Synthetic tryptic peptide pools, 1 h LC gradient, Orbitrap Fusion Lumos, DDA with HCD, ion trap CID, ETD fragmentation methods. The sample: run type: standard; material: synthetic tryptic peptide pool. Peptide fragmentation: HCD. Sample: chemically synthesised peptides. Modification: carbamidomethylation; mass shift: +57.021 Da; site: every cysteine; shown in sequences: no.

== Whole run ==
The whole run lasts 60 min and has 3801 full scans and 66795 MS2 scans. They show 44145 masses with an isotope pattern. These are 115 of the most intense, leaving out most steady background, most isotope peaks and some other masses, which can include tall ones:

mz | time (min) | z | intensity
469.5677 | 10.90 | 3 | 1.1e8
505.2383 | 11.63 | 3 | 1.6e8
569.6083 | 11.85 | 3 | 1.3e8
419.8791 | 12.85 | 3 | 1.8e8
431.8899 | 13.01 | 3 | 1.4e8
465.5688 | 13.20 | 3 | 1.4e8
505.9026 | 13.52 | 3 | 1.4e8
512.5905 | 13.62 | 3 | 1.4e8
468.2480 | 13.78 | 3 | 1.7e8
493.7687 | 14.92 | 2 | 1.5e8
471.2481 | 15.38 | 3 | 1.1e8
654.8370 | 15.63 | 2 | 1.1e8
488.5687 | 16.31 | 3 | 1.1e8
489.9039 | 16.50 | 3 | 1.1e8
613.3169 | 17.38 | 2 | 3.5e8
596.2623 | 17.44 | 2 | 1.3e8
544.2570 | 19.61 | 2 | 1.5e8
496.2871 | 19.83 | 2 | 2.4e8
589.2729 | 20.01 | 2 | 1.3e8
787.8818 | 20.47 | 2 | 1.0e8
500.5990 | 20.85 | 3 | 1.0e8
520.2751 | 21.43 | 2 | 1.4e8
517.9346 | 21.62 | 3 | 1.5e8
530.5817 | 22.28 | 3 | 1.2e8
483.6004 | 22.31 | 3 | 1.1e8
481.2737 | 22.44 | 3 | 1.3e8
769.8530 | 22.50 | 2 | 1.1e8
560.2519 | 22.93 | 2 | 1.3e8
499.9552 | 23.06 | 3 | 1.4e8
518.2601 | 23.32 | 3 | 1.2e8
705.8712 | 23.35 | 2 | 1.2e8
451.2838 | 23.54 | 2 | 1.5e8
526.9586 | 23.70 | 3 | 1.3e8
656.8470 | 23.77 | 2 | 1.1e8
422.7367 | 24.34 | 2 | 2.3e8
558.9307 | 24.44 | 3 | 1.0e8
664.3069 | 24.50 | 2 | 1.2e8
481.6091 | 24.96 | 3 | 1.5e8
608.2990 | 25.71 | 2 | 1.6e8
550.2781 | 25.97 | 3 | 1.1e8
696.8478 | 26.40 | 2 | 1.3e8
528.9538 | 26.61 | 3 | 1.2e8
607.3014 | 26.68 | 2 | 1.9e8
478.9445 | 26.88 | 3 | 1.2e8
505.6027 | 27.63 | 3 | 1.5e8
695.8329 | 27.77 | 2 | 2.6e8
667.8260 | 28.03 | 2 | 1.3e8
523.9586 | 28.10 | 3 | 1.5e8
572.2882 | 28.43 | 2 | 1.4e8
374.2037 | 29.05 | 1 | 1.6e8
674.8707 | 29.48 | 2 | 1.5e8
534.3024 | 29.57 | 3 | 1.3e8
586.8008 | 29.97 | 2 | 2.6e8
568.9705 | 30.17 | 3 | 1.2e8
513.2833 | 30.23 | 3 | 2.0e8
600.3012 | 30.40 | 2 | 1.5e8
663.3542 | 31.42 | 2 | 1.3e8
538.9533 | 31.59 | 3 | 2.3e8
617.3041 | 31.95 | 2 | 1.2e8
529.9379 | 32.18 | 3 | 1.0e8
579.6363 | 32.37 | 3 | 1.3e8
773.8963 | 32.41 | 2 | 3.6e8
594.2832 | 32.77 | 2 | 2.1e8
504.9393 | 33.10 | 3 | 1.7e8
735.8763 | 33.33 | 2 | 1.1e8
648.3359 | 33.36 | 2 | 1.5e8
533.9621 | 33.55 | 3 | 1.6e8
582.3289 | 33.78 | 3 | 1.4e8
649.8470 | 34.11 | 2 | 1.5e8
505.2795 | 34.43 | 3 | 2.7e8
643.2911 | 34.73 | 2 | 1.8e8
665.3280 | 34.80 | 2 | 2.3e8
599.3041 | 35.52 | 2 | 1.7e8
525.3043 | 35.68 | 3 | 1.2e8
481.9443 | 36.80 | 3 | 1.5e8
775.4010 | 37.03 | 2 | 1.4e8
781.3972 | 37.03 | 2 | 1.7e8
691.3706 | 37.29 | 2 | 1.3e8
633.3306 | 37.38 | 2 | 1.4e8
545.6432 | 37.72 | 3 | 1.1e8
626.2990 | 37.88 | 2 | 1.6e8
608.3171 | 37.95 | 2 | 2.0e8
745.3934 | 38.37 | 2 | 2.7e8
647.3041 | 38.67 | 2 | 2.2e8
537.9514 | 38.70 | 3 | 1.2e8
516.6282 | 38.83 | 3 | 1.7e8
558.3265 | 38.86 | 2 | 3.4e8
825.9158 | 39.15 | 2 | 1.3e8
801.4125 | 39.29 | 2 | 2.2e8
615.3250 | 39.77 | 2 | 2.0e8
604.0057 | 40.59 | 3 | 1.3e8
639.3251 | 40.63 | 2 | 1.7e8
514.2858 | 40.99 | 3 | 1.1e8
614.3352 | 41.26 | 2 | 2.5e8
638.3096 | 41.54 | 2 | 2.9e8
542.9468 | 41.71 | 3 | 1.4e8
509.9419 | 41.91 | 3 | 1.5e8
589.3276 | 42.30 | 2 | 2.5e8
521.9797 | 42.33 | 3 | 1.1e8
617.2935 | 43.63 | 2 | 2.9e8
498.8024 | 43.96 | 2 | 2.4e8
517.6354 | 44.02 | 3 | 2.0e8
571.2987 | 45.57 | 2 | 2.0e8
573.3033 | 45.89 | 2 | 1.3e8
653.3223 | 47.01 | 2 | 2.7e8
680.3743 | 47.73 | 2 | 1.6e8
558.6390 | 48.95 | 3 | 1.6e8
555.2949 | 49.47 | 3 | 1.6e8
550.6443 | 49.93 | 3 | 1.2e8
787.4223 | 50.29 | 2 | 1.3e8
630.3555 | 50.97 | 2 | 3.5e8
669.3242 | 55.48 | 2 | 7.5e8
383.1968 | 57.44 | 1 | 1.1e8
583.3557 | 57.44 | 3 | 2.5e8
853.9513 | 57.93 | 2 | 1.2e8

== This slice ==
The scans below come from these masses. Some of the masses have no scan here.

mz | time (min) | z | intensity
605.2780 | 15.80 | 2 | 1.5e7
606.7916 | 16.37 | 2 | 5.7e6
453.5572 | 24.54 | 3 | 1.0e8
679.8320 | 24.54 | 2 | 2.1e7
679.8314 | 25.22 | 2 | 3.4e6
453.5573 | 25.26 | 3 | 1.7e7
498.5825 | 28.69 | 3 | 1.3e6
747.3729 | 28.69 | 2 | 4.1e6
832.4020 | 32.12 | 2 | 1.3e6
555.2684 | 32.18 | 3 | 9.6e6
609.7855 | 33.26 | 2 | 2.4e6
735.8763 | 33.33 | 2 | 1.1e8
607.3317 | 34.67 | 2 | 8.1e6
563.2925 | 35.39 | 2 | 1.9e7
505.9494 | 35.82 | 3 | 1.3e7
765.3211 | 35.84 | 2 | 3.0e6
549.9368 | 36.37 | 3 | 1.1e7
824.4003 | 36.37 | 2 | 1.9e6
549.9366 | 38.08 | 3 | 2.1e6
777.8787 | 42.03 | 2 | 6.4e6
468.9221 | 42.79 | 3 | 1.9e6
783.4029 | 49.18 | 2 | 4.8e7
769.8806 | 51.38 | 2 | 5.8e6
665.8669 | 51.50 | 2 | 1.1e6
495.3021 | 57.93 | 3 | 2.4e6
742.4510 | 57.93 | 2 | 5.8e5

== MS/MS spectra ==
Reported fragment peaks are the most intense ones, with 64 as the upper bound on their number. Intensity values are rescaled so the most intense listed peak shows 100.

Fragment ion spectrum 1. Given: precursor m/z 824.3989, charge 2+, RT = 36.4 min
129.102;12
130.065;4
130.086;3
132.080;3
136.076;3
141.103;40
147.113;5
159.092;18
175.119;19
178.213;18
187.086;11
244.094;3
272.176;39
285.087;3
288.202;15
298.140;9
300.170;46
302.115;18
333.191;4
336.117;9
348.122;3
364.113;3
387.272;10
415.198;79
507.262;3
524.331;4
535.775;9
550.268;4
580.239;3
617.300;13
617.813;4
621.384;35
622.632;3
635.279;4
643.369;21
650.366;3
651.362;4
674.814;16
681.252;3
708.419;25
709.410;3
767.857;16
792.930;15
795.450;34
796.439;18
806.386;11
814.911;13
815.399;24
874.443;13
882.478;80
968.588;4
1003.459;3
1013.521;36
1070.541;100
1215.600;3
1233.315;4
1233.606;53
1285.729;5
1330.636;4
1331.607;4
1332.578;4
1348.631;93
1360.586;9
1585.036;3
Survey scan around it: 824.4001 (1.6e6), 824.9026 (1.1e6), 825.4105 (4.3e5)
Annotated peaks: 136.076 = imm(Y) | 159.092 = imm(W) | 175.119 = y1+ | 272.176 = a2+ | 288.202 = y2+ | 300.170 = b2+ | 302.115 = int. WD | 336.117 = int. DYG | 387.272 = y3+ | 415.198 = b3+ | 507.262 = y9++ | 524.331 = y4+ | 535.775 = y10++ | 617.300 = y11++ | 621.384 = y5+ | 635.279 = b5+ | 674.814 = y12++ | 708.419 = y6+ | 709.410 = y6+ 13C | 767.857 = y13++ | 795.450 = y7+ | 815.399 = precursor-H2O++ | 882.478 = y8+ | 1013.521 = y9+ | 1070.541 = y10+ | 1215.600 = y11-H2O+ | 1233.606 = y11+ | 1330.636 = y12-H2O+ | 1331.607 = y12-NH3+ | 1348.631 = y12+ | 1360.586 = b12+
Leading candidate: LWDYGMSSSPHVLR (secure)

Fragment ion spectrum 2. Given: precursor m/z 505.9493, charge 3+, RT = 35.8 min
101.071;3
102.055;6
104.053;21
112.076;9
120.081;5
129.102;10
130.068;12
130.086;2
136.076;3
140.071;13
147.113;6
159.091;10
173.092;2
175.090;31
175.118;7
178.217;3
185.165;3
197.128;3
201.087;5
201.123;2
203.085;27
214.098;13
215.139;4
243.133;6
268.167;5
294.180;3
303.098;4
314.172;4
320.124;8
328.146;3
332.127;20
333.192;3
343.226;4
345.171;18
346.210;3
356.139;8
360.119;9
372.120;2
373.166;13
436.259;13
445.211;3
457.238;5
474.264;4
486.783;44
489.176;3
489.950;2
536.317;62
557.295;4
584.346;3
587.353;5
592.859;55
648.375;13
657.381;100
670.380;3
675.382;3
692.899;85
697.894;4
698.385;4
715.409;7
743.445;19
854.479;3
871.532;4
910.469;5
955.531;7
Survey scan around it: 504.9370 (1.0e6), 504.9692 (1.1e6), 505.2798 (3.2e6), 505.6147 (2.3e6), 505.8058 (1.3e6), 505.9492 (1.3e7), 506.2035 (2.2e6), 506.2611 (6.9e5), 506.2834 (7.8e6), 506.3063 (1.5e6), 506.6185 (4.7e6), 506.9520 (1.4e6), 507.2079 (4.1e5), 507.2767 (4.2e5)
Annotated peaks: -
Leading candidate: unidentified
Several fragments fit a peptide of similar m/z: AKLDELEGALQQAK [z=3] - 147.113 = y1+ | 346.210 = y3+ | 474.264 = y4+ | 557.295 = b5+ | 587.353 = y5+ | 670.380 = b6+ | 715.409 = y7+

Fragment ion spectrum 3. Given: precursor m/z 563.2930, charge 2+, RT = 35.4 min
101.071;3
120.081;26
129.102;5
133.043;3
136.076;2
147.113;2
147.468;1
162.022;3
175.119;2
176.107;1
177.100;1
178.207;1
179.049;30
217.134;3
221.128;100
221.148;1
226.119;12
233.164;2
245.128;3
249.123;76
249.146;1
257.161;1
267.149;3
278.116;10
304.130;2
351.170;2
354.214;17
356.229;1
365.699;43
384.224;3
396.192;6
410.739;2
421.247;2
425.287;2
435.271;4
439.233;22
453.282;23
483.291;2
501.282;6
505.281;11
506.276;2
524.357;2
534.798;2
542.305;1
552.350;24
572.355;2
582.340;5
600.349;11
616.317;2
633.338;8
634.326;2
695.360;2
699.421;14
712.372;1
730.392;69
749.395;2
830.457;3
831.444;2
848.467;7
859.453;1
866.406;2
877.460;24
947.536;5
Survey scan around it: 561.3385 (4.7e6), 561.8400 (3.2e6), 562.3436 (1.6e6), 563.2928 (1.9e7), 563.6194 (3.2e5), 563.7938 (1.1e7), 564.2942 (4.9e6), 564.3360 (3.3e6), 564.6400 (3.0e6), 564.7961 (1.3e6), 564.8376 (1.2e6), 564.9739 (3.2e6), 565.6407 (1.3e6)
Annotated peaks: 101.071 = imm(Q) | 120.081 = imm(F) | 133.043 = imm(C(cam)) | 179.049 = y1+ | 217.134 = int. FP-CO | 221.128 = a2+ | 226.119 = int. PQ | 245.128 = int. FP | 249.123 = b2+ | 257.161 = int. QK | 278.116 = y2+ | 354.214 = int. PQK | 356.229 = int. QKV | 365.699 = y6++ | 396.192 = b3+ | 439.233 = y7++ | 453.282 = int. PQKV | 501.282 = int. FPQK | 505.281 = y4+ | 506.276 = y4+ 13C | 552.350 = int. PQKVV | 616.317 = y5-NH3+ | 633.338 = y5+ | 730.392 = y6+ | 749.395 = b6+ | 830.457 = b7-H2O+ | 831.444 = b7-NH3+ | 848.467 = b7+ | 877.460 = y7+ | 947.536 = b8+
Leading candidate: TFFPQKVVC (secure)

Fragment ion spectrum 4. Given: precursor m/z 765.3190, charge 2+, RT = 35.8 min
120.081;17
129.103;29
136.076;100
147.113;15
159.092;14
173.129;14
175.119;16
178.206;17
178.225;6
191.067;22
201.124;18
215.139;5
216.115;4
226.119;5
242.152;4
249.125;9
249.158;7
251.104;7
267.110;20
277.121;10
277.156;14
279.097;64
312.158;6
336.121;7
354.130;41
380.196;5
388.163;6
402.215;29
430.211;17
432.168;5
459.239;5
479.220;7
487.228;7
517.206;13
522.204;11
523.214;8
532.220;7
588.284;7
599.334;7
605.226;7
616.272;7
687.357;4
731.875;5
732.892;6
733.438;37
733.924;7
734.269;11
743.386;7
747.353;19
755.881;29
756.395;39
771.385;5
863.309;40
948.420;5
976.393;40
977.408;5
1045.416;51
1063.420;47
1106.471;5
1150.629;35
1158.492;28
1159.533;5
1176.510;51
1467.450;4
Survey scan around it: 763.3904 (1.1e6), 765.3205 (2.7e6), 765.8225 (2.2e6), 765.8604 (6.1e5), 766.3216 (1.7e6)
Annotated peaks: 136.076 = imm(Y) | 173.129 = int. IS-CO | 191.067 = y2+ | 201.124 = int. IS | 226.119 = b2-H2O+ | 249.158 = int. IY-CO | 251.104 = int. YD-CO | 277.156 = int. IY | 279.097 = int. YD | 336.121 = y3-H2O+ | 354.130 = y3+ | 479.220 = int. SIYD | 523.214 = b9-H2O++ | 532.220 = b9++ | 605.226 = b5+ | 734.269 = b6+ | 863.309 = b7+ | 976.393 = b8+ | 977.408 = b8+ 13C | 1045.416 = b9-H2O+ | 1063.420 = b9+ | 1158.492 = b10-H2O+ | 1176.510 = b10+
Leading candidate: KDDMDEEISIYDG (secure)

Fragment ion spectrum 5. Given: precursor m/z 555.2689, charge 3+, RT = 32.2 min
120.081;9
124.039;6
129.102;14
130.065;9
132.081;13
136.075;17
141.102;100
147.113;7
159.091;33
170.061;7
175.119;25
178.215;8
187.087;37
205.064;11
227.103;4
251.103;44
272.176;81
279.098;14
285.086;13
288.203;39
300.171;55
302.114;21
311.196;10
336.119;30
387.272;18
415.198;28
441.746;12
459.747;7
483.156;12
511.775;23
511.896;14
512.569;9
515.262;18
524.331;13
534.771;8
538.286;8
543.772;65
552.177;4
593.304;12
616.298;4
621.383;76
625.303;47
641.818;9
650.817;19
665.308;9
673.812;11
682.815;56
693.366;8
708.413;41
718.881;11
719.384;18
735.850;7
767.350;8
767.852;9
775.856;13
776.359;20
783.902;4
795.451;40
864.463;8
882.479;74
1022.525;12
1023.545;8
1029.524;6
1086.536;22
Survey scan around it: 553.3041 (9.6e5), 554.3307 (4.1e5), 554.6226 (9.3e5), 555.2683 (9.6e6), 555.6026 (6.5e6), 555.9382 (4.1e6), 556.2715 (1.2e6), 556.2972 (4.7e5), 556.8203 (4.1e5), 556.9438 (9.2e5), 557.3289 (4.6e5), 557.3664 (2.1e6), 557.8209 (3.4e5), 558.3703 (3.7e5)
Relative to scan 1, the neutral mass is about 16.00 Da heavier. Recurring here: that scan's y1+, y2+, y3+, y4+, y5+, y6+, y7+ and y8+. Moved by the same mass, divided by the ion's charge: scan 1's y9+ to 1029.524, y9++ to 515.262, y10+ to 1086.536, y10++ to 543.772, y11++ to 625.303.
Annotated peaks: 136.075 = imm(Y) | 159.091 = imm(W) | 175.119 = y1+ | 205.064 = int. GM[Oxidation] | 251.103 = int. DY-CO | 272.176 = a2+ | 279.098 = int. DY | 288.203 = y2+ | 300.171 = b2+ | 302.114 = int. WD | 311.196 = y5++ | 336.119 = int. DYG | 387.272 = y3+ | 415.198 = b3+ | 441.746 = y8++ | 483.156 = int. DYGM[Oxidation] | 511.775 = y10-CH4SO++ | 515.262 = y9++ | 524.331 = y4+ | 534.771 = y10-H2O++ | 543.772 = y10++ | 593.304 = y11-CH4SO++ | 616.298 = y11-H2O++ | 621.383 = y5+ | 625.303 = y11++ | 650.817 = y12-CH4SO++ | 673.812 = y12-H2O++ | 682.815 = y12++ | 708.413 = y6+ | 767.350 = y13-NH3++ | 767.852 = y13-NH3++ 13C | 775.856 = y13++ | 776.359 = y13++ 13C | 795.451 = y7+ | 864.463 = y8-H2O+ | 882.479 = y8+ | 1022.525 = y10-CH4SO+ | 1023.545 = y10-CH4SO+ 13C | 1029.524 = y9+ | 1086.536 = y10+
Leading candidate: LWDYGM[Oxidation]SSSPHVLR (secure)

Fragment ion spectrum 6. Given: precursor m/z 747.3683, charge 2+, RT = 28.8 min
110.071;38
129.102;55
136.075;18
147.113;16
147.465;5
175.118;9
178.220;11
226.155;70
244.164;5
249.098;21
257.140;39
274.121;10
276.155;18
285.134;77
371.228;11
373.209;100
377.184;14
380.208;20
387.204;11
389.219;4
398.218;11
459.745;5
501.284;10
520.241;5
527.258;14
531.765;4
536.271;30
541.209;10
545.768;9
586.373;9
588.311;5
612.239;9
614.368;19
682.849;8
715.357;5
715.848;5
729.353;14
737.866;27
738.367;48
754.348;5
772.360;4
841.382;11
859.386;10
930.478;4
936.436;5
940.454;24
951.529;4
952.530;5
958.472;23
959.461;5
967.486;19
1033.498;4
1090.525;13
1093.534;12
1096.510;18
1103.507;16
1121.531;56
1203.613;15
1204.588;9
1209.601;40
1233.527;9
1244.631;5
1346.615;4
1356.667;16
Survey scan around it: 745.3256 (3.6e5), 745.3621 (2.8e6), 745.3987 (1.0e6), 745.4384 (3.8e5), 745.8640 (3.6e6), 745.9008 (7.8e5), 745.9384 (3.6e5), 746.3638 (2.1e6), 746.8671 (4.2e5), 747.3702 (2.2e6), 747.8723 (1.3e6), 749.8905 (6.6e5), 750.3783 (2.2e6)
Annotated peaks: 110.071 = imm(H) | 136.075 = imm(Y) | 226.155 = int. PK | 257.140 = a2+ | 276.155 = y2+ | 285.134 = b2+ | 373.209 = y3+ | 380.208 = b3-H2O+ | 389.219 = int. YPK | 398.218 = b3+ | 527.258 = b4+ | 536.271 = y4+ | 738.367 = precursor-H2O++ | 754.348 = b7-H2O+ | 772.360 = b7+ | 841.382 = b8-H2O+ | 859.386 = b8+ | 930.478 = a9+ | 940.454 = b9-H2O+ | 958.472 = b9+ | 959.461 = b9+ 13C | 967.486 = y9+ | 1093.534 = a10+ | 1096.510 = y10+ | 1103.507 = b10-H2O+ | 1121.531 = b10+ | 1209.601 = y11+ | 1356.667 = y12+
Leading candidate: HFLEGTSSVYPKE (secure)

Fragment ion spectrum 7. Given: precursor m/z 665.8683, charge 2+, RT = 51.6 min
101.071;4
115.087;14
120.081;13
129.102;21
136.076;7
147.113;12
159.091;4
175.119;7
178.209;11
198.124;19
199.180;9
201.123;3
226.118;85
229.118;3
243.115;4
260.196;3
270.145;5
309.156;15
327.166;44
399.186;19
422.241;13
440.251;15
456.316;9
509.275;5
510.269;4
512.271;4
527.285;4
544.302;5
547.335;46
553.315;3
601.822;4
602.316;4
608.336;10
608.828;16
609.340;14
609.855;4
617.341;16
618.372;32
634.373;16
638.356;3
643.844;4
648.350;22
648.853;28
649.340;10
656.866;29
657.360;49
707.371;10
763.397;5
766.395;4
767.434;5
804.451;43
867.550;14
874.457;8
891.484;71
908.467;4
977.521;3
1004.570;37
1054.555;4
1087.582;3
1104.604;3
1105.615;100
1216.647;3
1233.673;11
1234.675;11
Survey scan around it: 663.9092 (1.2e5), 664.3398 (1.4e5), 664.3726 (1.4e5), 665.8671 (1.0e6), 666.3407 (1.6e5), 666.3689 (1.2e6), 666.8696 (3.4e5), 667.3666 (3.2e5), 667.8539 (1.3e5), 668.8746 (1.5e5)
Annotated peaks: 101.071 = imm(Q) | 120.081 = imm(F) | 129.102 = y1-H2O+ | 147.113 = y1+ | 159.091 = imm(W) | 198.124 = a2+ | 201.123 = int. LS | 226.118 = b2+ | 309.156 = b3-H2O+ | 327.166 = b3+ | 422.241 = b4-H2O+ | 440.251 = b4+ | 509.275 = b5-H2O+ | 527.285 = b5+ | 544.302 = y9-H2O++ | 547.335 = y4+ | 553.315 = y9++ | 608.336 = y10-H2O++ | 608.828 = y10-NH3++ | 609.340 = y10-NH3++ 13C | 617.341 = y10++ | 618.372 = y5+ | 656.866 = precursor-H2O++ | 657.360 = precursor-NH3++ | 766.395 = b7-H2O+ | 804.451 = y6+ | 874.457 = y7-NH3+ | 891.484 = y7+ | 1004.570 = y8+ | 1105.615 = y9+ | 1216.647 = y10-NH3+ | 1233.673 = y10+ | 1234.675 = y10+ 13C
Leading candidate: PQTLSWAPRFK (secure)

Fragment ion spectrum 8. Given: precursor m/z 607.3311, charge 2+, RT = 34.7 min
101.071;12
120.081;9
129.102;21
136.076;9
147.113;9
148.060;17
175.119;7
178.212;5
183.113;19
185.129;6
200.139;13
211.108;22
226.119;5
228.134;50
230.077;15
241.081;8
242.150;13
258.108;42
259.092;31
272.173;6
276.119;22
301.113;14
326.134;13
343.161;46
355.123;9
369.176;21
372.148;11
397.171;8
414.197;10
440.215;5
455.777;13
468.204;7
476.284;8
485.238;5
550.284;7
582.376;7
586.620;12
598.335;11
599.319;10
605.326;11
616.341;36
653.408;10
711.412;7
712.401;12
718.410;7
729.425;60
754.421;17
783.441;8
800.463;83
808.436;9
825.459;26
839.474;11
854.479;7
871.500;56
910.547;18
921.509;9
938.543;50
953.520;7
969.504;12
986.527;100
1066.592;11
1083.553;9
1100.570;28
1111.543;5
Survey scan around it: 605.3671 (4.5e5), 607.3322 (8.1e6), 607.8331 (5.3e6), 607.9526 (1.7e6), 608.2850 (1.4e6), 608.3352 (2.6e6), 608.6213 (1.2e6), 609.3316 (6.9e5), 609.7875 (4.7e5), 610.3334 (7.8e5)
Annotated peaks: 101.071 = imm(Q) | 148.060 = y1+ | 185.129 = int. AL | 200.139 = a2+ | 211.108 = b2-NH3+ | 228.134 = b2+ | 230.077 = int. ND | 242.150 = int. LQ | 258.108 = y2-H2O+ | 259.092 = y2-NH3+ | 276.119 = y2+ | 301.113 = int. NDA | 326.134 = b3-NH3+ | 343.161 = b3+ | 372.148 = int. NDAA | 397.171 = b4-NH3+ | 414.197 = b4+ | 468.204 = b5-NH3+ | 485.238 = b5+ | 599.319 = y5-NH3+ | 616.341 = y5+ | 711.412 = y6-H2O+ | 712.401 = y6-NH3+ | 729.425 = y6+ | 754.421 = b7+ | 783.441 = y7-NH3+ | 800.463 = y7+ | 808.436 = b8-NH3+ | 825.459 = b8+ | 854.479 = y8-NH3+ | 871.500 = y8+ | 910.547 = a9+ | 921.509 = b9-NH3+ | 938.543 = b9+ | 969.504 = y9-NH3+ | 986.527 = y9+ | 1066.592 = b10+ | 1083.553 = y10-NH3+ | 1100.570 = y10+
Leading candidate: LNDAALRALQE (secure)

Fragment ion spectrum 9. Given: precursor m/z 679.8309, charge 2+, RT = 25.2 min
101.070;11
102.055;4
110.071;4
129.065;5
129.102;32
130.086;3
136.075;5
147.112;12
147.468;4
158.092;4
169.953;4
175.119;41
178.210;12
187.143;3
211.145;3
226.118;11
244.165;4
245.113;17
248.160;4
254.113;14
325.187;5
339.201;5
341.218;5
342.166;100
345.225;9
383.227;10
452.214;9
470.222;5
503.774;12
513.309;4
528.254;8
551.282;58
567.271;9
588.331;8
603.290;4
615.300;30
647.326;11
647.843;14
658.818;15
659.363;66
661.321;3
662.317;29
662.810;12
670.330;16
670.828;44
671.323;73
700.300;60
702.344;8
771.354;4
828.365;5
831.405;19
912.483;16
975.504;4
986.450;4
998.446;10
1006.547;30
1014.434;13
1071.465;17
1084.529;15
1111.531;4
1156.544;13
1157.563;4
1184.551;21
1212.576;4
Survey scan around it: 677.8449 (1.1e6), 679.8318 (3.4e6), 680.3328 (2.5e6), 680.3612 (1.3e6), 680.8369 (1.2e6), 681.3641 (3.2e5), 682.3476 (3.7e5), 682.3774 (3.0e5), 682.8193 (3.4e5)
Annotated peaks: 101.070 = a2+ | 102.055 = imm(E) | 129.065 = b2+ | 158.092 = y1-NH3+ | 175.119 = y1+ | 345.225 = y3+ | 528.254 = b6+ | 551.282 = y11++ | 567.271 = b7-H2O+ | 588.331 = y5+ | 659.363 = y6+ | 670.828 = precursor-H2O++ | 671.323 = precursor-NH3++ | 700.300 = b8+ | 771.354 = b9+ | 828.365 = b10+ | 831.405 = y8+ | 986.450 = a11+ | 1014.434 = b11+ | 1071.465 = b12+ | 1084.529 = y11-NH3+ | 1156.544 = a13+ | 1157.563 = a13+ 13C | 1184.551 = b13+ | 1212.576 = y12-H2O+
Leading candidate: GAEGGRGDAGWGLR (secure)

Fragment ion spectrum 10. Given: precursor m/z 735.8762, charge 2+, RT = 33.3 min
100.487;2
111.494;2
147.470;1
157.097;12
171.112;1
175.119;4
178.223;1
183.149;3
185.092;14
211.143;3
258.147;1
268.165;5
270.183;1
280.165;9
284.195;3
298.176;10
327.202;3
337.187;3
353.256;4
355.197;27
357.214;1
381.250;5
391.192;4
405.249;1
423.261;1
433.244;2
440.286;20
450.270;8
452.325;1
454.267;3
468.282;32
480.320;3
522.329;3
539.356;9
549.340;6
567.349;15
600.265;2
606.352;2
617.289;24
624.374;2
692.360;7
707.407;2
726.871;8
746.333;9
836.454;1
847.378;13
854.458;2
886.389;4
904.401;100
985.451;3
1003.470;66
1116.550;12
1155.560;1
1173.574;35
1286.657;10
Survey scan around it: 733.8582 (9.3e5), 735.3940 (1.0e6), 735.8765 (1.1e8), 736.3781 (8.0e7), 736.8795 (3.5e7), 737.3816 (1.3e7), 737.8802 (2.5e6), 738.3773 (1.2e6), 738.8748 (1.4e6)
Annotated peaks: 157.097 = a2+ | 171.112 = int. LG | 175.119 = y1+ | 183.149 = int. PL-CO | 185.092 = b2+ | 211.143 = int. PL | 258.147 = int. VGT | 268.165 = int. PLG | 270.183 = a3+ | 280.165 = b3-H2O+ | 284.195 = int. LGL | 298.176 = b3+ | 327.202 = a4+ | 337.187 = b4-H2O+ | 355.197 = b4+ | 381.250 = int. PLGL | 391.192 = y3+ | 440.286 = a5+ | 450.270 = b5-H2O+ | 468.282 = b5+ | 480.320 = int. PLGLV | 539.356 = a6+ | 549.340 = b6-H2O+ | 567.349 = b6+ | 600.265 = y5-NH3+ | 617.289 = y5+ | 624.374 = b7+ | 692.360 = y13++ | 707.407 = b8-H2O+ | 726.871 = precursor-H2O++ | 746.333 = y6+ | 836.454 = b9-H2O+ | 847.378 = y7+ | 854.458 = b9+ | 886.389 = y8-H2O+ | 904.401 = y8+ | 985.451 = y9-H2O+ | 1003.470 = y9+ | 1116.550 = y10+ | 1155.560 = y11-H2O+ | 1173.574 = y11+ | 1286.657 = y12+
Leading candidate: SPLGLVGTEPESER (secure)

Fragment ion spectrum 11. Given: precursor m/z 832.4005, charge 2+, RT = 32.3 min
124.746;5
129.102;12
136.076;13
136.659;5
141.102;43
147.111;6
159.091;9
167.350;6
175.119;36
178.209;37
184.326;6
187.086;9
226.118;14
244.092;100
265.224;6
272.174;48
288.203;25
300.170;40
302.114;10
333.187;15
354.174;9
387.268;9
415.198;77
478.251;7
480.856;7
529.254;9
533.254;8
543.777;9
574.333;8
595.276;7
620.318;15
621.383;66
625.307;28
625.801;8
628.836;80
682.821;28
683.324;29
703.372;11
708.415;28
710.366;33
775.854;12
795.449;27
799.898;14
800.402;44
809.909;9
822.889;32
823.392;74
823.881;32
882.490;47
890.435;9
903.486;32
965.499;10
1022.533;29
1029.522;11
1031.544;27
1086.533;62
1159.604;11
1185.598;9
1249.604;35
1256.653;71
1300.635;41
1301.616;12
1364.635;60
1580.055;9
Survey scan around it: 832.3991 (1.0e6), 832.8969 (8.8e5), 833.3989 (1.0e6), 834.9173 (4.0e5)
The same neutral mass as scan 5, in a different charge state and at about the same time. The peaks in common include that scan's y7+, y8+, y9+, y10+, y10++, y11++, y12++ and y13++.
Annotated peaks: 136.076 = imm(Y) | 159.091 = imm(W) | 175.119 = y1+ | 272.174 = a2+ | 288.203 = y2+ | 300.170 = b2+ | 302.114 = int. WD | 387.268 = y3+ | 415.198 = b3+ | 543.777 = y10++ | 621.383 = y5+ | 625.307 = y11++ | 625.801 = y11++ 13C | 682.821 = y12++ | 683.324 = y12++ 13C | 708.415 = y6+ | 775.854 = y13++ | 795.449 = y7+ | 800.402 = precursor-CH4SO++ | 823.392 = precursor-H2O++ | 823.881 = precursor-NH3++ | 882.490 = y8+ | 1022.533 = y10-CH4SO+ | 1029.522 = y9+ | 1086.533 = y10+ | 1185.598 = y11-CH4SO+ | 1249.604 = y11+ | 1300.635 = y12-CH4SO+ | 1364.635 = y12+
Leading candidate: LWDYGM[Oxidation]SSSPHVLR (secure)
Apparently also in the isolation window: DQYPQQSLEQIGTR [z=2] - 244.092 = b2+ | 333.187 = y3+ | 574.333 = y5+ | 703.372 = y6+ | 903.486 = y8+ | 1031.544 = y9+ | 1159.604 = y10+ | 1256.653 = y11+

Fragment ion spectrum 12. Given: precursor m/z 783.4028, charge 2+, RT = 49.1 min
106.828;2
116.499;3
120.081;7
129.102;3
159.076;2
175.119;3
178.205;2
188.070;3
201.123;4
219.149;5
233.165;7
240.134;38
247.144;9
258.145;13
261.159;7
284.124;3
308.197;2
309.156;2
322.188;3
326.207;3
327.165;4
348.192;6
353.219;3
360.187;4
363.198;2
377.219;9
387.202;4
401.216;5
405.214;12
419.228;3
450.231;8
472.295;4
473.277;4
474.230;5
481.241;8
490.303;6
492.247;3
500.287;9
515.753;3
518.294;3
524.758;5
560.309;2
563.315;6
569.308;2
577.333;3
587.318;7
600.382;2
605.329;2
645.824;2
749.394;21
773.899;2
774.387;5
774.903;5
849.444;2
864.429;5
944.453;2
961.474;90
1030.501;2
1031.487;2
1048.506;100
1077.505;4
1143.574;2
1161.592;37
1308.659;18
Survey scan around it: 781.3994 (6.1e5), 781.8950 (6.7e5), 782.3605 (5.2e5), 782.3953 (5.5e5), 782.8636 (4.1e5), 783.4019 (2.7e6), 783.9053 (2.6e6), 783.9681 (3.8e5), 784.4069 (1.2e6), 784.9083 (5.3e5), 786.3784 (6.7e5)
Annotated peaks: 120.081 = imm(F) | 159.076 = b2+ | 175.119 = y1+ | 201.123 = int. TV | 219.149 = int. VF-CO | 233.165 = int. FL-CO | 240.134 = b3-H2O+ | 247.144 = int. VF | 258.145 = b3+ | 261.159 = int. FL | 348.192 = int. TVF | 363.198 = y3+ | 377.219 = a4+ | 387.202 = b4-H2O+ | 405.214 = b4+ | 450.231 = y4+ | 474.230 = int. WLSS | 481.241 = y8++ | 490.303 = a5+ | 500.287 = b5-H2O+ | 515.753 = y9-H2O++ | 518.294 = b5+ | 524.758 = y9++ | 563.315 = y5+ | 577.333 = a6+ | 587.318 = b6-H2O+ | 605.329 = b6+ | 645.824 = y11-H2O++ | 749.394 = y6+ | 864.429 = y7+ | 944.453 = y8-NH3+ | 961.474 = y8+ | 1030.501 = y9-H2O+ | 1031.487 = y9-NH3+ | 1048.506 = y9+ | 1143.574 = y10-H2O+ | 1161.592 = y10+ | 1308.659 = y11+
Leading candidate: GTVFLSPDWLSSTR (secure)

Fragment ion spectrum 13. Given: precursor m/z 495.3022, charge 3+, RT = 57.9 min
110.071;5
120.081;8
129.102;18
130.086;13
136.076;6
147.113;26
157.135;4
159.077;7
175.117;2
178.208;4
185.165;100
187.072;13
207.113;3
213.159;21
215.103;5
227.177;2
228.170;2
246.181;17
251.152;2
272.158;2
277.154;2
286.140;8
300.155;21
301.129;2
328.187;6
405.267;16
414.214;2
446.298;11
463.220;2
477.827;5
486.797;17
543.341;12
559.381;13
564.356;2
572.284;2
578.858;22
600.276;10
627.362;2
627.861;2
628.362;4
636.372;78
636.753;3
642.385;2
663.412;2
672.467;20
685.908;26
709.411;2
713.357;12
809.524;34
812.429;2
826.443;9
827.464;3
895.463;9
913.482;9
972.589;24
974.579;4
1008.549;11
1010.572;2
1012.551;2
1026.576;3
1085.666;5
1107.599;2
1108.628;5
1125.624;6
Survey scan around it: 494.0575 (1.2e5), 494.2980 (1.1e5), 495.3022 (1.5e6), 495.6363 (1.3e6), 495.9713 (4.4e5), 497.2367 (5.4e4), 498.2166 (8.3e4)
Annotated peaks: 110.071 = imm(H) | 129.102 = y1-H2O+ | 130.086 = y1-NH3+ | 136.076 = imm(Y) | 147.113 = y1+ | 159.077 = int. DA-CO | 185.165 = a2+ | 187.072 = int. DA | 213.159 = b2+ | 215.103 = int. VD | 227.177 = int. LL | 228.170 = y2-H2O+ | 246.181 = y2+ | 251.152 = int. HL | 277.154 = int. LY | 286.140 = int. VDA | 300.155 = int. DAL | 301.129 = int. YH | 328.187 = b3+ | 405.267 = y7++ | 414.214 = int. LYH | 446.298 = y4+ | 463.220 = int. DALY | 486.797 = y8++ | 543.341 = y9++ | 559.381 = y5+ | 578.858 = y10++ | 627.362 = y11-H2O++ | 627.861 = y11-NH3++ | 636.372 = y11++ | 672.467 = y6+ | 685.908 = y12++ | 809.524 = y7+ | 812.429 = b7+ | 972.589 = y8+ | 1085.666 = y9+ | 1125.624 = b10+
Leading candidate: LVDALYHLLSIVK (secure)

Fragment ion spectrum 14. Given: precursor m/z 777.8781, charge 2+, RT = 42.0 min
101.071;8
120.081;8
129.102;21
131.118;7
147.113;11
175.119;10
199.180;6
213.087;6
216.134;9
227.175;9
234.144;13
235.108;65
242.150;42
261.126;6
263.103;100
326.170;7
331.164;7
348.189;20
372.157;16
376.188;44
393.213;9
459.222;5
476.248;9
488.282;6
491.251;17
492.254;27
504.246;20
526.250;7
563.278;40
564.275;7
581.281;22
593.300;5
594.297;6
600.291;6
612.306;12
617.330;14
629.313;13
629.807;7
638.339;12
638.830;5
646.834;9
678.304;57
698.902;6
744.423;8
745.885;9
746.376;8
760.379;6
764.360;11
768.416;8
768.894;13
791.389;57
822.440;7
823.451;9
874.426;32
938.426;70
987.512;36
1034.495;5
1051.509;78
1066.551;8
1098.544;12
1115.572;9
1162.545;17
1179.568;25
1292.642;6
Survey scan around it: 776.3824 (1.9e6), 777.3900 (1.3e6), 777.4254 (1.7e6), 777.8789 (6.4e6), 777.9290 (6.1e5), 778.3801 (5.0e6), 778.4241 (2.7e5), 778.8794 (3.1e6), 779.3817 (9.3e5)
Annotated peaks: 101.071 = imm(Q) | 120.081 = imm(F) | 129.102 = y1-H2O+ | 147.113 = y1+ | 216.134 = y2-H2O+ | 234.144 = y2+ | 235.108 = a2+ | 242.150 = int. LQ | 261.126 = int. LM[Oxidation] | 263.103 = b2+ | 331.164 = y3-NH3+ | 348.189 = y3+ | 376.188 = b3+ | 459.222 = y4-NH3+ | 476.248 = y4+ | 504.246 = b4+ | 563.278 = y5+ | 564.275 = y5+ 13C | 581.281 = y10-H2O++ | 617.330 = b5+ | 646.834 = y11++ | 678.304 = y6+ | 745.885 = precursor-CH4SO++ | 746.376 = precursor-CH4SO++ 13C | 764.360 = b6+ | 791.389 = y7+ | 874.426 = y8-CH4SO+ | 938.426 = y8+ | 987.512 = y9-CH4SO+ | 1034.495 = y9-NH3+ | 1051.509 = y9+ | 1115.572 = y10-CH4SO+ | 1162.545 = y10-NH3+ | 1179.568 = y10+ | 1292.642 = y11+
Leading candidate: DFLQLM[Oxidation]IDSQNSK (secure)

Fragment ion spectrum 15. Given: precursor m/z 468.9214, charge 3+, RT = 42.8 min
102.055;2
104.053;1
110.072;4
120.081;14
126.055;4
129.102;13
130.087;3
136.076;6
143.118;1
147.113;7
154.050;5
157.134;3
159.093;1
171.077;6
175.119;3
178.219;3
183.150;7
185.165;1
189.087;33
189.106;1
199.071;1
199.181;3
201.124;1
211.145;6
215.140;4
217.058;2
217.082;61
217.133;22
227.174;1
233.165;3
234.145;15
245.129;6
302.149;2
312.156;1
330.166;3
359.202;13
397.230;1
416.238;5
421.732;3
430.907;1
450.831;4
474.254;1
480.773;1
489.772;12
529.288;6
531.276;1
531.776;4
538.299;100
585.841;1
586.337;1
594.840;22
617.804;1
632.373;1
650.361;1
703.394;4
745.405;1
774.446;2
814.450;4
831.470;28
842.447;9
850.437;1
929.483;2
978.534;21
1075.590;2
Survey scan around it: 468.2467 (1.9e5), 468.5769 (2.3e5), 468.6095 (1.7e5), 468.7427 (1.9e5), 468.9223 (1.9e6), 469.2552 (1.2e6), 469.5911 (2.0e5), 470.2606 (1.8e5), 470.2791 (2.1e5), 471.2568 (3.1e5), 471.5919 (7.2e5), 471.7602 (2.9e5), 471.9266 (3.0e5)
Annotated peaks: 102.055 = imm(E) | 120.081 = imm(F) | 129.102 = y1-H2O+ | 130.087 = y1-NH3+ | 147.113 = y1+ | 183.150 = int. LP-CO | 189.087 = a2+ | 199.071 = b2-H2O+ | 211.145 = int. LP | 217.082 = b2+ | 217.133 = int. PF-CO | 234.145 = y2+ | 245.129 = int. PF | 302.149 = int. PFG | 312.156 = b3-H2O+ | 330.166 = b3+ | 359.202 = y10+++ | 416.238 = y8++ | 489.772 = y9++ | 529.288 = y10-H2O++ | 538.299 = y10++ | 594.840 = y11++ | 632.373 = y5+ | 650.361 = y12-H2O++ | 774.446 = y7+ | 831.470 = y8+ | 929.483 = b9+ | 978.534 = y9+ | 1075.590 = y10+
Leading candidate: SELPFGAARLESK (secure)

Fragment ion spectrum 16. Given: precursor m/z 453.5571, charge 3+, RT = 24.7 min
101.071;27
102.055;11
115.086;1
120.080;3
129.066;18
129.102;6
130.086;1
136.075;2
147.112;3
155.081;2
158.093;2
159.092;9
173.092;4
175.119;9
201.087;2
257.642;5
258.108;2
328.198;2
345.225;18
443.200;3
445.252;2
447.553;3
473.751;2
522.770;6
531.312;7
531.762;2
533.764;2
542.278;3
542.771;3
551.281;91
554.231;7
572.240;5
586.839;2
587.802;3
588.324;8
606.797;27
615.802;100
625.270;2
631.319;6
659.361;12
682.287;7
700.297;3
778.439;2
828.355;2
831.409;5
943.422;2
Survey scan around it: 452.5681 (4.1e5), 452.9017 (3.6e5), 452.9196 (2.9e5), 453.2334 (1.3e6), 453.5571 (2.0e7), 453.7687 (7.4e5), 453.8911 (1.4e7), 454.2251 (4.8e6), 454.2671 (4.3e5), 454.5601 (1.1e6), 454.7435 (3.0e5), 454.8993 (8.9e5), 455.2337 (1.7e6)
The same neutral mass as scan 9, at another charge. Shared peaks include scan 9's b8+, b10+, y1+, y3+, y5+, y6+, y8+ and y11++.
Annotated peaks: 101.071 = a2+ | 102.055 = imm(E) | 129.066 = b2+ | 158.093 = y1-NH3+ | 159.092 = imm(W) | 173.092 = int. AE-CO | 175.119 = y1+ | 201.087 = int. AE | 257.642 = y4-NH3++ | 258.108 = b3+ | 328.198 = y3-NH3+ | 345.225 = y3+ | 447.553 = precursor-H2O+++ | 522.770 = y10++ | 542.278 = y11-H2O++ | 542.771 = y11-NH3++ | 551.281 = y11++ | 588.324 = y5+ | 606.797 = y12-H2O++ | 615.802 = y12++ | 659.361 = y6+ | 682.287 = b8-H2O+ | 700.297 = b8+ | 828.355 = b10+ | 831.409 = y8+
Leading candidate: GAEGGRGDAGWGLR (secure)

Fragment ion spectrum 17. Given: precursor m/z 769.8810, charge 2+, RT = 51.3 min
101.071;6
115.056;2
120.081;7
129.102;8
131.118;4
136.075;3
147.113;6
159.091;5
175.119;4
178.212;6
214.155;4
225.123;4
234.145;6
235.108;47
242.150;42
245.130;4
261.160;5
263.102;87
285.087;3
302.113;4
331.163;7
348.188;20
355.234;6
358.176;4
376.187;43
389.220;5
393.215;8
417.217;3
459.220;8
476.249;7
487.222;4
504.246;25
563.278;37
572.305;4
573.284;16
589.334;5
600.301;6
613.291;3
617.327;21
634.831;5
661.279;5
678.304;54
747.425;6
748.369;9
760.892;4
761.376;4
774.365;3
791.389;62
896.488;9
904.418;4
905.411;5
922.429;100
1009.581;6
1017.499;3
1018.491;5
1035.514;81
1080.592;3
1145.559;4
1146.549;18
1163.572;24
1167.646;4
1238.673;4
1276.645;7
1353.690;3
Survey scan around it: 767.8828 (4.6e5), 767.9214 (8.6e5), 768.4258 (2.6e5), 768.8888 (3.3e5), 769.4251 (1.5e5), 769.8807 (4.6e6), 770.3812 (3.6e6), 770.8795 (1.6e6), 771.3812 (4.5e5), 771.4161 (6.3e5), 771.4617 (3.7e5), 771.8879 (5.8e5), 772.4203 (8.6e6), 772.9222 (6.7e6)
Against scan 14, this peptide measures about 15.99 Da lighter. Recurring here: scan 14's b5+, y1+, y2+, y3+, y4+, y5+, y6+ and y7+. Shifted by that mass: scan 14's b6+ to 748.369, y8+ to 922.429, y9+ to 1035.514, y10+ to 1163.572, y11+ to 1276.645.
Annotated peaks: 101.071 = imm(Q) | 120.081 = imm(F) | 129.102 = y1-H2O+ | 147.113 = y1+ | 214.155 = int. LQ-CO | 234.145 = y2+ | 235.108 = a2+ | 242.150 = int. LQ | 245.130 = int. LM | 261.160 = int. FL | 263.102 = b2+ | 331.163 = y3-NH3+ | 348.188 = y3+ | 355.234 = int. LQL | 358.176 = b3-H2O+ | 376.187 = b3+ | 389.220 = int. FLQ | 459.220 = y4-NH3+ | 476.249 = y4+ | 487.222 = b4-NH3+ | 504.246 = b4+ | 563.278 = y5+ | 573.284 = y10-H2O++ | 589.334 = a5+ | 600.301 = b5-NH3+ | 617.327 = b5+ | 661.279 = y6-NH3+ | 678.304 = y6+ | 748.369 = b6+ | 774.365 = y7-NH3+ | 791.389 = y7+ | 904.418 = y8-H2O+ | 905.411 = y8-NH3+ | 922.429 = y8+ | 1017.499 = y9-H2O+ | 1018.491 = y9-NH3+ | 1035.514 = y9+ | 1145.559 = y10-H2O+ | 1146.549 = y10-NH3+ | 1163.572 = y10+ | 1276.645 = y11+
Leading candidate: DFLQLMIDSQNSK (secure)

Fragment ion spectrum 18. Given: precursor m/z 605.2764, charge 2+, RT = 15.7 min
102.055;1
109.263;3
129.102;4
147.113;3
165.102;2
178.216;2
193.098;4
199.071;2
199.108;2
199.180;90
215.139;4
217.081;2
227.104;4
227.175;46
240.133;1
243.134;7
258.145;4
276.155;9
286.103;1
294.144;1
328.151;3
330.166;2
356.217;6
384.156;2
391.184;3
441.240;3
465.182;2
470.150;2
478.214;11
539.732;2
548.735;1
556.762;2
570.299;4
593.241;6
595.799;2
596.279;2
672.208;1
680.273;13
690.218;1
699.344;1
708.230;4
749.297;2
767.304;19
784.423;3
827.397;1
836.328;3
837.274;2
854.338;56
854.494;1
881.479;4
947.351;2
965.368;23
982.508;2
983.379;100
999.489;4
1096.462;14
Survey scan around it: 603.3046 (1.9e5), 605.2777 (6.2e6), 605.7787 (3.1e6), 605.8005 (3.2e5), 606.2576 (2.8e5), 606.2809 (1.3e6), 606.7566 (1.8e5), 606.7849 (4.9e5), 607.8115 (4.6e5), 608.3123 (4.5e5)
Annotated peaks: 102.055 = imm(E) | 129.102 = y1-H2O+ | 147.113 = y1+ | 199.071 = int. ES-H2O | 199.180 = a2+ | 215.139 = int. LE-CO | 217.081 = int. ES | 227.175 = b2+ | 243.134 = int. LE | 258.145 = y2-H2O+ | 276.155 = y2+ | 330.166 = int. LES | 356.217 = b3+ | 384.156 = y7++ | 391.184 = y3+ | 478.214 = y4+ | 539.732 = y10-H2O++ | 548.735 = y10++ | 593.241 = y5+ | 680.273 = y6+ | 749.297 = y7-H2O+ | 767.304 = y7+ | 836.328 = y8-H2O+ | 854.338 = y8+ | 965.368 = y9-H2O+ | 983.379 = y9+ | 1096.462 = y10+
Leading candidate: LLESSSDSDEK (secure)

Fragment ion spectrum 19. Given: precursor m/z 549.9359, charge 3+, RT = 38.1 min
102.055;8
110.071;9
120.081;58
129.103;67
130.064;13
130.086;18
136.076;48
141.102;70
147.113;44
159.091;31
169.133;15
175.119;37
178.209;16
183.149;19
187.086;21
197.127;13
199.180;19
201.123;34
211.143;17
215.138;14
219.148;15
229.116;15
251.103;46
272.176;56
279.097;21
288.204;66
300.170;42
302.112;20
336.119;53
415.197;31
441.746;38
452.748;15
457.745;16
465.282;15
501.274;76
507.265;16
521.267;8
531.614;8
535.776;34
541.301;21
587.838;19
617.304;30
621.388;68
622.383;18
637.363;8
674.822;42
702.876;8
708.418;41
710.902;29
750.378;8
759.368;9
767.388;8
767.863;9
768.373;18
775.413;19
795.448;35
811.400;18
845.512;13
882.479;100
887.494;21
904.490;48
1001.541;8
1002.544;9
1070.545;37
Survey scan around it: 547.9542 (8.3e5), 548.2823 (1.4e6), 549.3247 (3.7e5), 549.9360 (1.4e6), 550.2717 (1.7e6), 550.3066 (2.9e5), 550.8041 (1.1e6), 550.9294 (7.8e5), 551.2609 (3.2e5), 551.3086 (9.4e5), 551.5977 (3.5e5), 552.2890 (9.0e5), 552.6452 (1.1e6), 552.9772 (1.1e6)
The same neutral mass as scan 1, at another charge, but 2 min later. Shared peaks include scan 1's y7+, y8+, y9++, y10+, y10++, y11++, y12++ and y13++.
Annotated peaks: 110.071 = imm(H) | 136.076 = imm(Y) | 159.091 = imm(W) | 175.119 = y1+ | 251.103 = int. DY-CO | 272.176 = a2+ | 279.097 = int. DY | 288.204 = y2+ | 300.170 = b2+ | 302.112 = int. WD | 336.119 = int. DYG | 415.197 = b3+ | 441.746 = y8++ | 507.265 = y9++ | 535.776 = y10++ | 617.304 = y11++ | 621.388 = y5+ | 622.383 = y5+ 13C | 674.822 = y12++ | 708.418 = y6+ | 767.863 = y13++ | 795.448 = y7+ | 882.479 = y8+ | 1070.545 = y10+
Leading candidate: LWDYGMSSSPHVLR (secure)

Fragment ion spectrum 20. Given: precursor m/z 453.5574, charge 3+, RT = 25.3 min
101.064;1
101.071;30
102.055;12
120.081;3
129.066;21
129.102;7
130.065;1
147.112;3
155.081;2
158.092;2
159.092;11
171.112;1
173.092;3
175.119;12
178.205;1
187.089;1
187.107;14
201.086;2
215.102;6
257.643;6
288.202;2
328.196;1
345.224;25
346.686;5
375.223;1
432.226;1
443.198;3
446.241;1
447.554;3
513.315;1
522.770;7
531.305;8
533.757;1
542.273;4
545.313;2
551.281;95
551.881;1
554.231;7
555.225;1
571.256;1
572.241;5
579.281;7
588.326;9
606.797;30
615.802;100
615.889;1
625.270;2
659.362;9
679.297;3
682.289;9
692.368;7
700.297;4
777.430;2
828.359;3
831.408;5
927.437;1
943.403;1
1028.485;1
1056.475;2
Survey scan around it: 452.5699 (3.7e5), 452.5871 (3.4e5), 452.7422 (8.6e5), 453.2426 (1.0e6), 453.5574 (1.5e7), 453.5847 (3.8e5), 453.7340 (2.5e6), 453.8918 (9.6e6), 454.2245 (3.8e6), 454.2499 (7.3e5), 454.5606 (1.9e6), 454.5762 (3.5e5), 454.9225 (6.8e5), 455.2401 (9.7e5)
The same precursor as scan 16. Shared peaks include scan 16's y1+, y3+, y5+, y6+, y8+, y10++, y11++ and y12++.
Annotated peaks: 101.071 = a2+ | 102.055 = imm(E) | 129.066 = b2+ | 158.092 = y1-NH3+ | 159.092 = imm(W) | 171.112 = int. GL | 173.092 = int. AE-CO | 175.119 = y1+ | 201.086 = int. AE | 257.643 = y4-NH3++ | 288.202 = y2+ | 328.196 = y3-NH3+ | 345.224 = y3+ | 447.554 = precursor-H2O+++ | 522.770 = y10++ | 531.305 = y4+ | 542.273 = y11-H2O++ | 551.281 = y11++ | 588.326 = y5+ | 606.797 = y12-H2O++ | 615.802 = y12++ | 659.362 = y6+ | 682.289 = b8-H2O+ | 700.297 = b8+ | 828.359 = b10+ | 831.408 = y8+
Leading candidate: GAEGGRGDAGWGLR (secure)

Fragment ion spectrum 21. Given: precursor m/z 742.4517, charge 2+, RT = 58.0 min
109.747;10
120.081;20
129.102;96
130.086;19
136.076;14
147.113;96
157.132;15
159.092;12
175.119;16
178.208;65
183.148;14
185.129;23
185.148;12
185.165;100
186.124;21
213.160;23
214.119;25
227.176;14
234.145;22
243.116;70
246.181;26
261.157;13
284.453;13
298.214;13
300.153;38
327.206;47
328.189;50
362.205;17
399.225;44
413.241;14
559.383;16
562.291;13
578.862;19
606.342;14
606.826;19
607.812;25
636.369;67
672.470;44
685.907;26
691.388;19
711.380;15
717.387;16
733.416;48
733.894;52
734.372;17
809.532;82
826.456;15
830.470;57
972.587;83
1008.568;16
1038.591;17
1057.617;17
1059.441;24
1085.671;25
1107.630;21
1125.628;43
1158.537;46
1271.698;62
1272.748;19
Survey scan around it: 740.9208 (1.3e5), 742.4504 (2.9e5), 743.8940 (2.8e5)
The same neutral mass as scan 13, at another charge and at about the same time. Shared peaks include that scan's y5+, y6+, y7+, y8+, y9+, y10++, y11++ and y12++.
Annotated peaks: 129.102 = y1-H2O+ | 130.086 = y1-NH3+ | 136.076 = imm(Y) | 147.113 = y1+ | 157.132 = int. AL-CO | 185.129 = int. AL | 185.165 = a2+ | 213.160 = b2+ | 227.176 = int. LL | 246.181 = y2+ | 300.153 = int. DAL | 328.189 = b3+ | 399.225 = b4+ | 559.383 = y5+ | 578.862 = y10++ | 636.369 = y11++ | 672.470 = y6+ | 685.907 = y12++ | 809.532 = y7+ | 972.587 = y8+ | 1038.591 = b9+ | 1085.671 = y9+ | 1107.630 = b10-H2O+ | 1125.628 = b10+
Leading candidate: LVDALYHLLSIVK (secure)

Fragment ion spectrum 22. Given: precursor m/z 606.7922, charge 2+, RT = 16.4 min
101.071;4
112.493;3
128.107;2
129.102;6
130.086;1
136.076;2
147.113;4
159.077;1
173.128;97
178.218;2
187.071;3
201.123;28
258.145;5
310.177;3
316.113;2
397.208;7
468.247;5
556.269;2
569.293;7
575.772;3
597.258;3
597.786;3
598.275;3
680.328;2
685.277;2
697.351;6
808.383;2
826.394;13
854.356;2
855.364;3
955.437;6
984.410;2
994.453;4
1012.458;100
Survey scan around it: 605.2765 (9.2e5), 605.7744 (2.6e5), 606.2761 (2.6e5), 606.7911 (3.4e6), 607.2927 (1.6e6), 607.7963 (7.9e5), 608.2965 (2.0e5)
Annotated peaks: 101.071 = imm(Q) | 129.102 = y1-H2O+ | 130.086 = y1-NH3+ | 136.076 = imm(Y) | 147.113 = y1+ | 159.077 = int. AS | 173.128 = a2+ | 187.071 = int. GE | 201.123 = b2+ | 258.145 = b3+ | 310.177 = y2+ | 316.113 = int. GEE | 397.208 = y3+ | 468.247 = y4+ | 556.269 = y10++ | 569.293 = y5+ | 597.786 = precursor-H2O++ | 598.275 = precursor-NH3++ | 680.328 = y6-NH3+ | 697.351 = y6+ | 808.383 = y7-H2O+ | 826.394 = y7+ | 955.437 = y8+ | 994.453 = y9-H2O+ | 1012.458 = y9+
Leading candidate: TVGEEQTASYK (secure)

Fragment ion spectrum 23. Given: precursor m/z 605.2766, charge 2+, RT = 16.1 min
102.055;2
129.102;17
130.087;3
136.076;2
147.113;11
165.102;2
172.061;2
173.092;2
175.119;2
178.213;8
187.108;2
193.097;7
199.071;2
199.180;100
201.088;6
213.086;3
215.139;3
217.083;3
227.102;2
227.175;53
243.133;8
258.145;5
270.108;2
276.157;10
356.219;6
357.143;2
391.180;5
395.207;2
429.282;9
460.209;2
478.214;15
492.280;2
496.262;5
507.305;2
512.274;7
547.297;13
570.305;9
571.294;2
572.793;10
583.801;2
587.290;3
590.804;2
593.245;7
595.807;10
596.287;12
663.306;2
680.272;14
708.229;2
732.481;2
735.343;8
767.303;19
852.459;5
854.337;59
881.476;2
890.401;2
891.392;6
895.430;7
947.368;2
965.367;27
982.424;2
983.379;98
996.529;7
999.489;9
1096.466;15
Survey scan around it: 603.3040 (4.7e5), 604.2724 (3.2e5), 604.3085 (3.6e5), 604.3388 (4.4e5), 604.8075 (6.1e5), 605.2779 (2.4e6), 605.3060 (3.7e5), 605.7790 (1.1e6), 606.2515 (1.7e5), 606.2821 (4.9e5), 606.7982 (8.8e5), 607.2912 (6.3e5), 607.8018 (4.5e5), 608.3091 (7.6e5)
The same precursor as scan 18 and at about the same time. The peaks in common include that scan's y3+, y4+, y5+, y6+, y7+, y8+, y9+ and y10+.
Annotated peaks: 102.055 = imm(E) | 129.102 = y1-H2O+ | 130.087 = y1-NH3+ | 147.113 = y1+ | 199.071 = int. ES-H2O | 199.180 = a2+ | 215.139 = int. LE-CO | 217.083 = int. ES | 227.175 = b2+ | 243.133 = int. LE | 258.145 = y2-H2O+ | 276.157 = y2+ | 356.219 = b3+ | 391.180 = y3+ | 460.209 = y4-H2O+ | 478.214 = y4+ | 512.274 = b5-H2O+ | 593.245 = y5+ | 680.272 = y6+ | 767.303 = y7+ | 854.337 = y8+ | 965.367 = y9-H2O+ | 983.379 = y9+ | 1096.466 = y10+
Leading candidate: LLESSSDSDEK (secure)

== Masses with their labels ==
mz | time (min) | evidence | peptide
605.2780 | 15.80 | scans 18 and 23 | LLESSSDSDEK
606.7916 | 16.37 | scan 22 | TVGEEQTASYK
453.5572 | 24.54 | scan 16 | GAEGGRGDAGWGLR
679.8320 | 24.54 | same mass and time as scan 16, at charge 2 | GAEGGRGDAGWGLR
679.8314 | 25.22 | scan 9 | GAEGGRGDAGWGLR
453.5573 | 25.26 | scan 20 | GAEGGRGDAGWGLR
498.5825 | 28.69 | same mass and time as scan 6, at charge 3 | HFLEGTSSVYPKE
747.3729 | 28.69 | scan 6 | HFLEGTSSVYPKE
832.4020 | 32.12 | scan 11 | LWDYGM[Oxidation]SSSPHVLR
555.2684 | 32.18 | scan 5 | LWDYGM[Oxidation]SSSPHVLR
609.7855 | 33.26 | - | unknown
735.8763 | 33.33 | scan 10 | SPLGLVGTEPESER
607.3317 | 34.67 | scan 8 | LNDAALRALQE
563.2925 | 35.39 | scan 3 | TFFPQKVVC
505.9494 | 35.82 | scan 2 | unknown
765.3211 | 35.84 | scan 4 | KDDMDEEISIYDG
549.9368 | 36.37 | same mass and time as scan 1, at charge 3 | LWDYGMSSSPHVLR
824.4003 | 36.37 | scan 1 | LWDYGMSSSPHVLR
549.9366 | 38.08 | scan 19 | LWDYGMSSSPHVLR
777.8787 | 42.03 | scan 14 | DFLQLM[Oxidation]IDSQNSK
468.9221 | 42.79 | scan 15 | SELPFGAARLESK
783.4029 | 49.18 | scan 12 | GTVFLSPDWLSSTR
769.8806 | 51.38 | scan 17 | DFLQLMIDSQNSK
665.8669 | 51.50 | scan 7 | PQTLSWAPRFK
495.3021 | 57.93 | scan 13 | LVDALYHLLSIVK
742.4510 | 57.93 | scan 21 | LVDALYHLLSIVK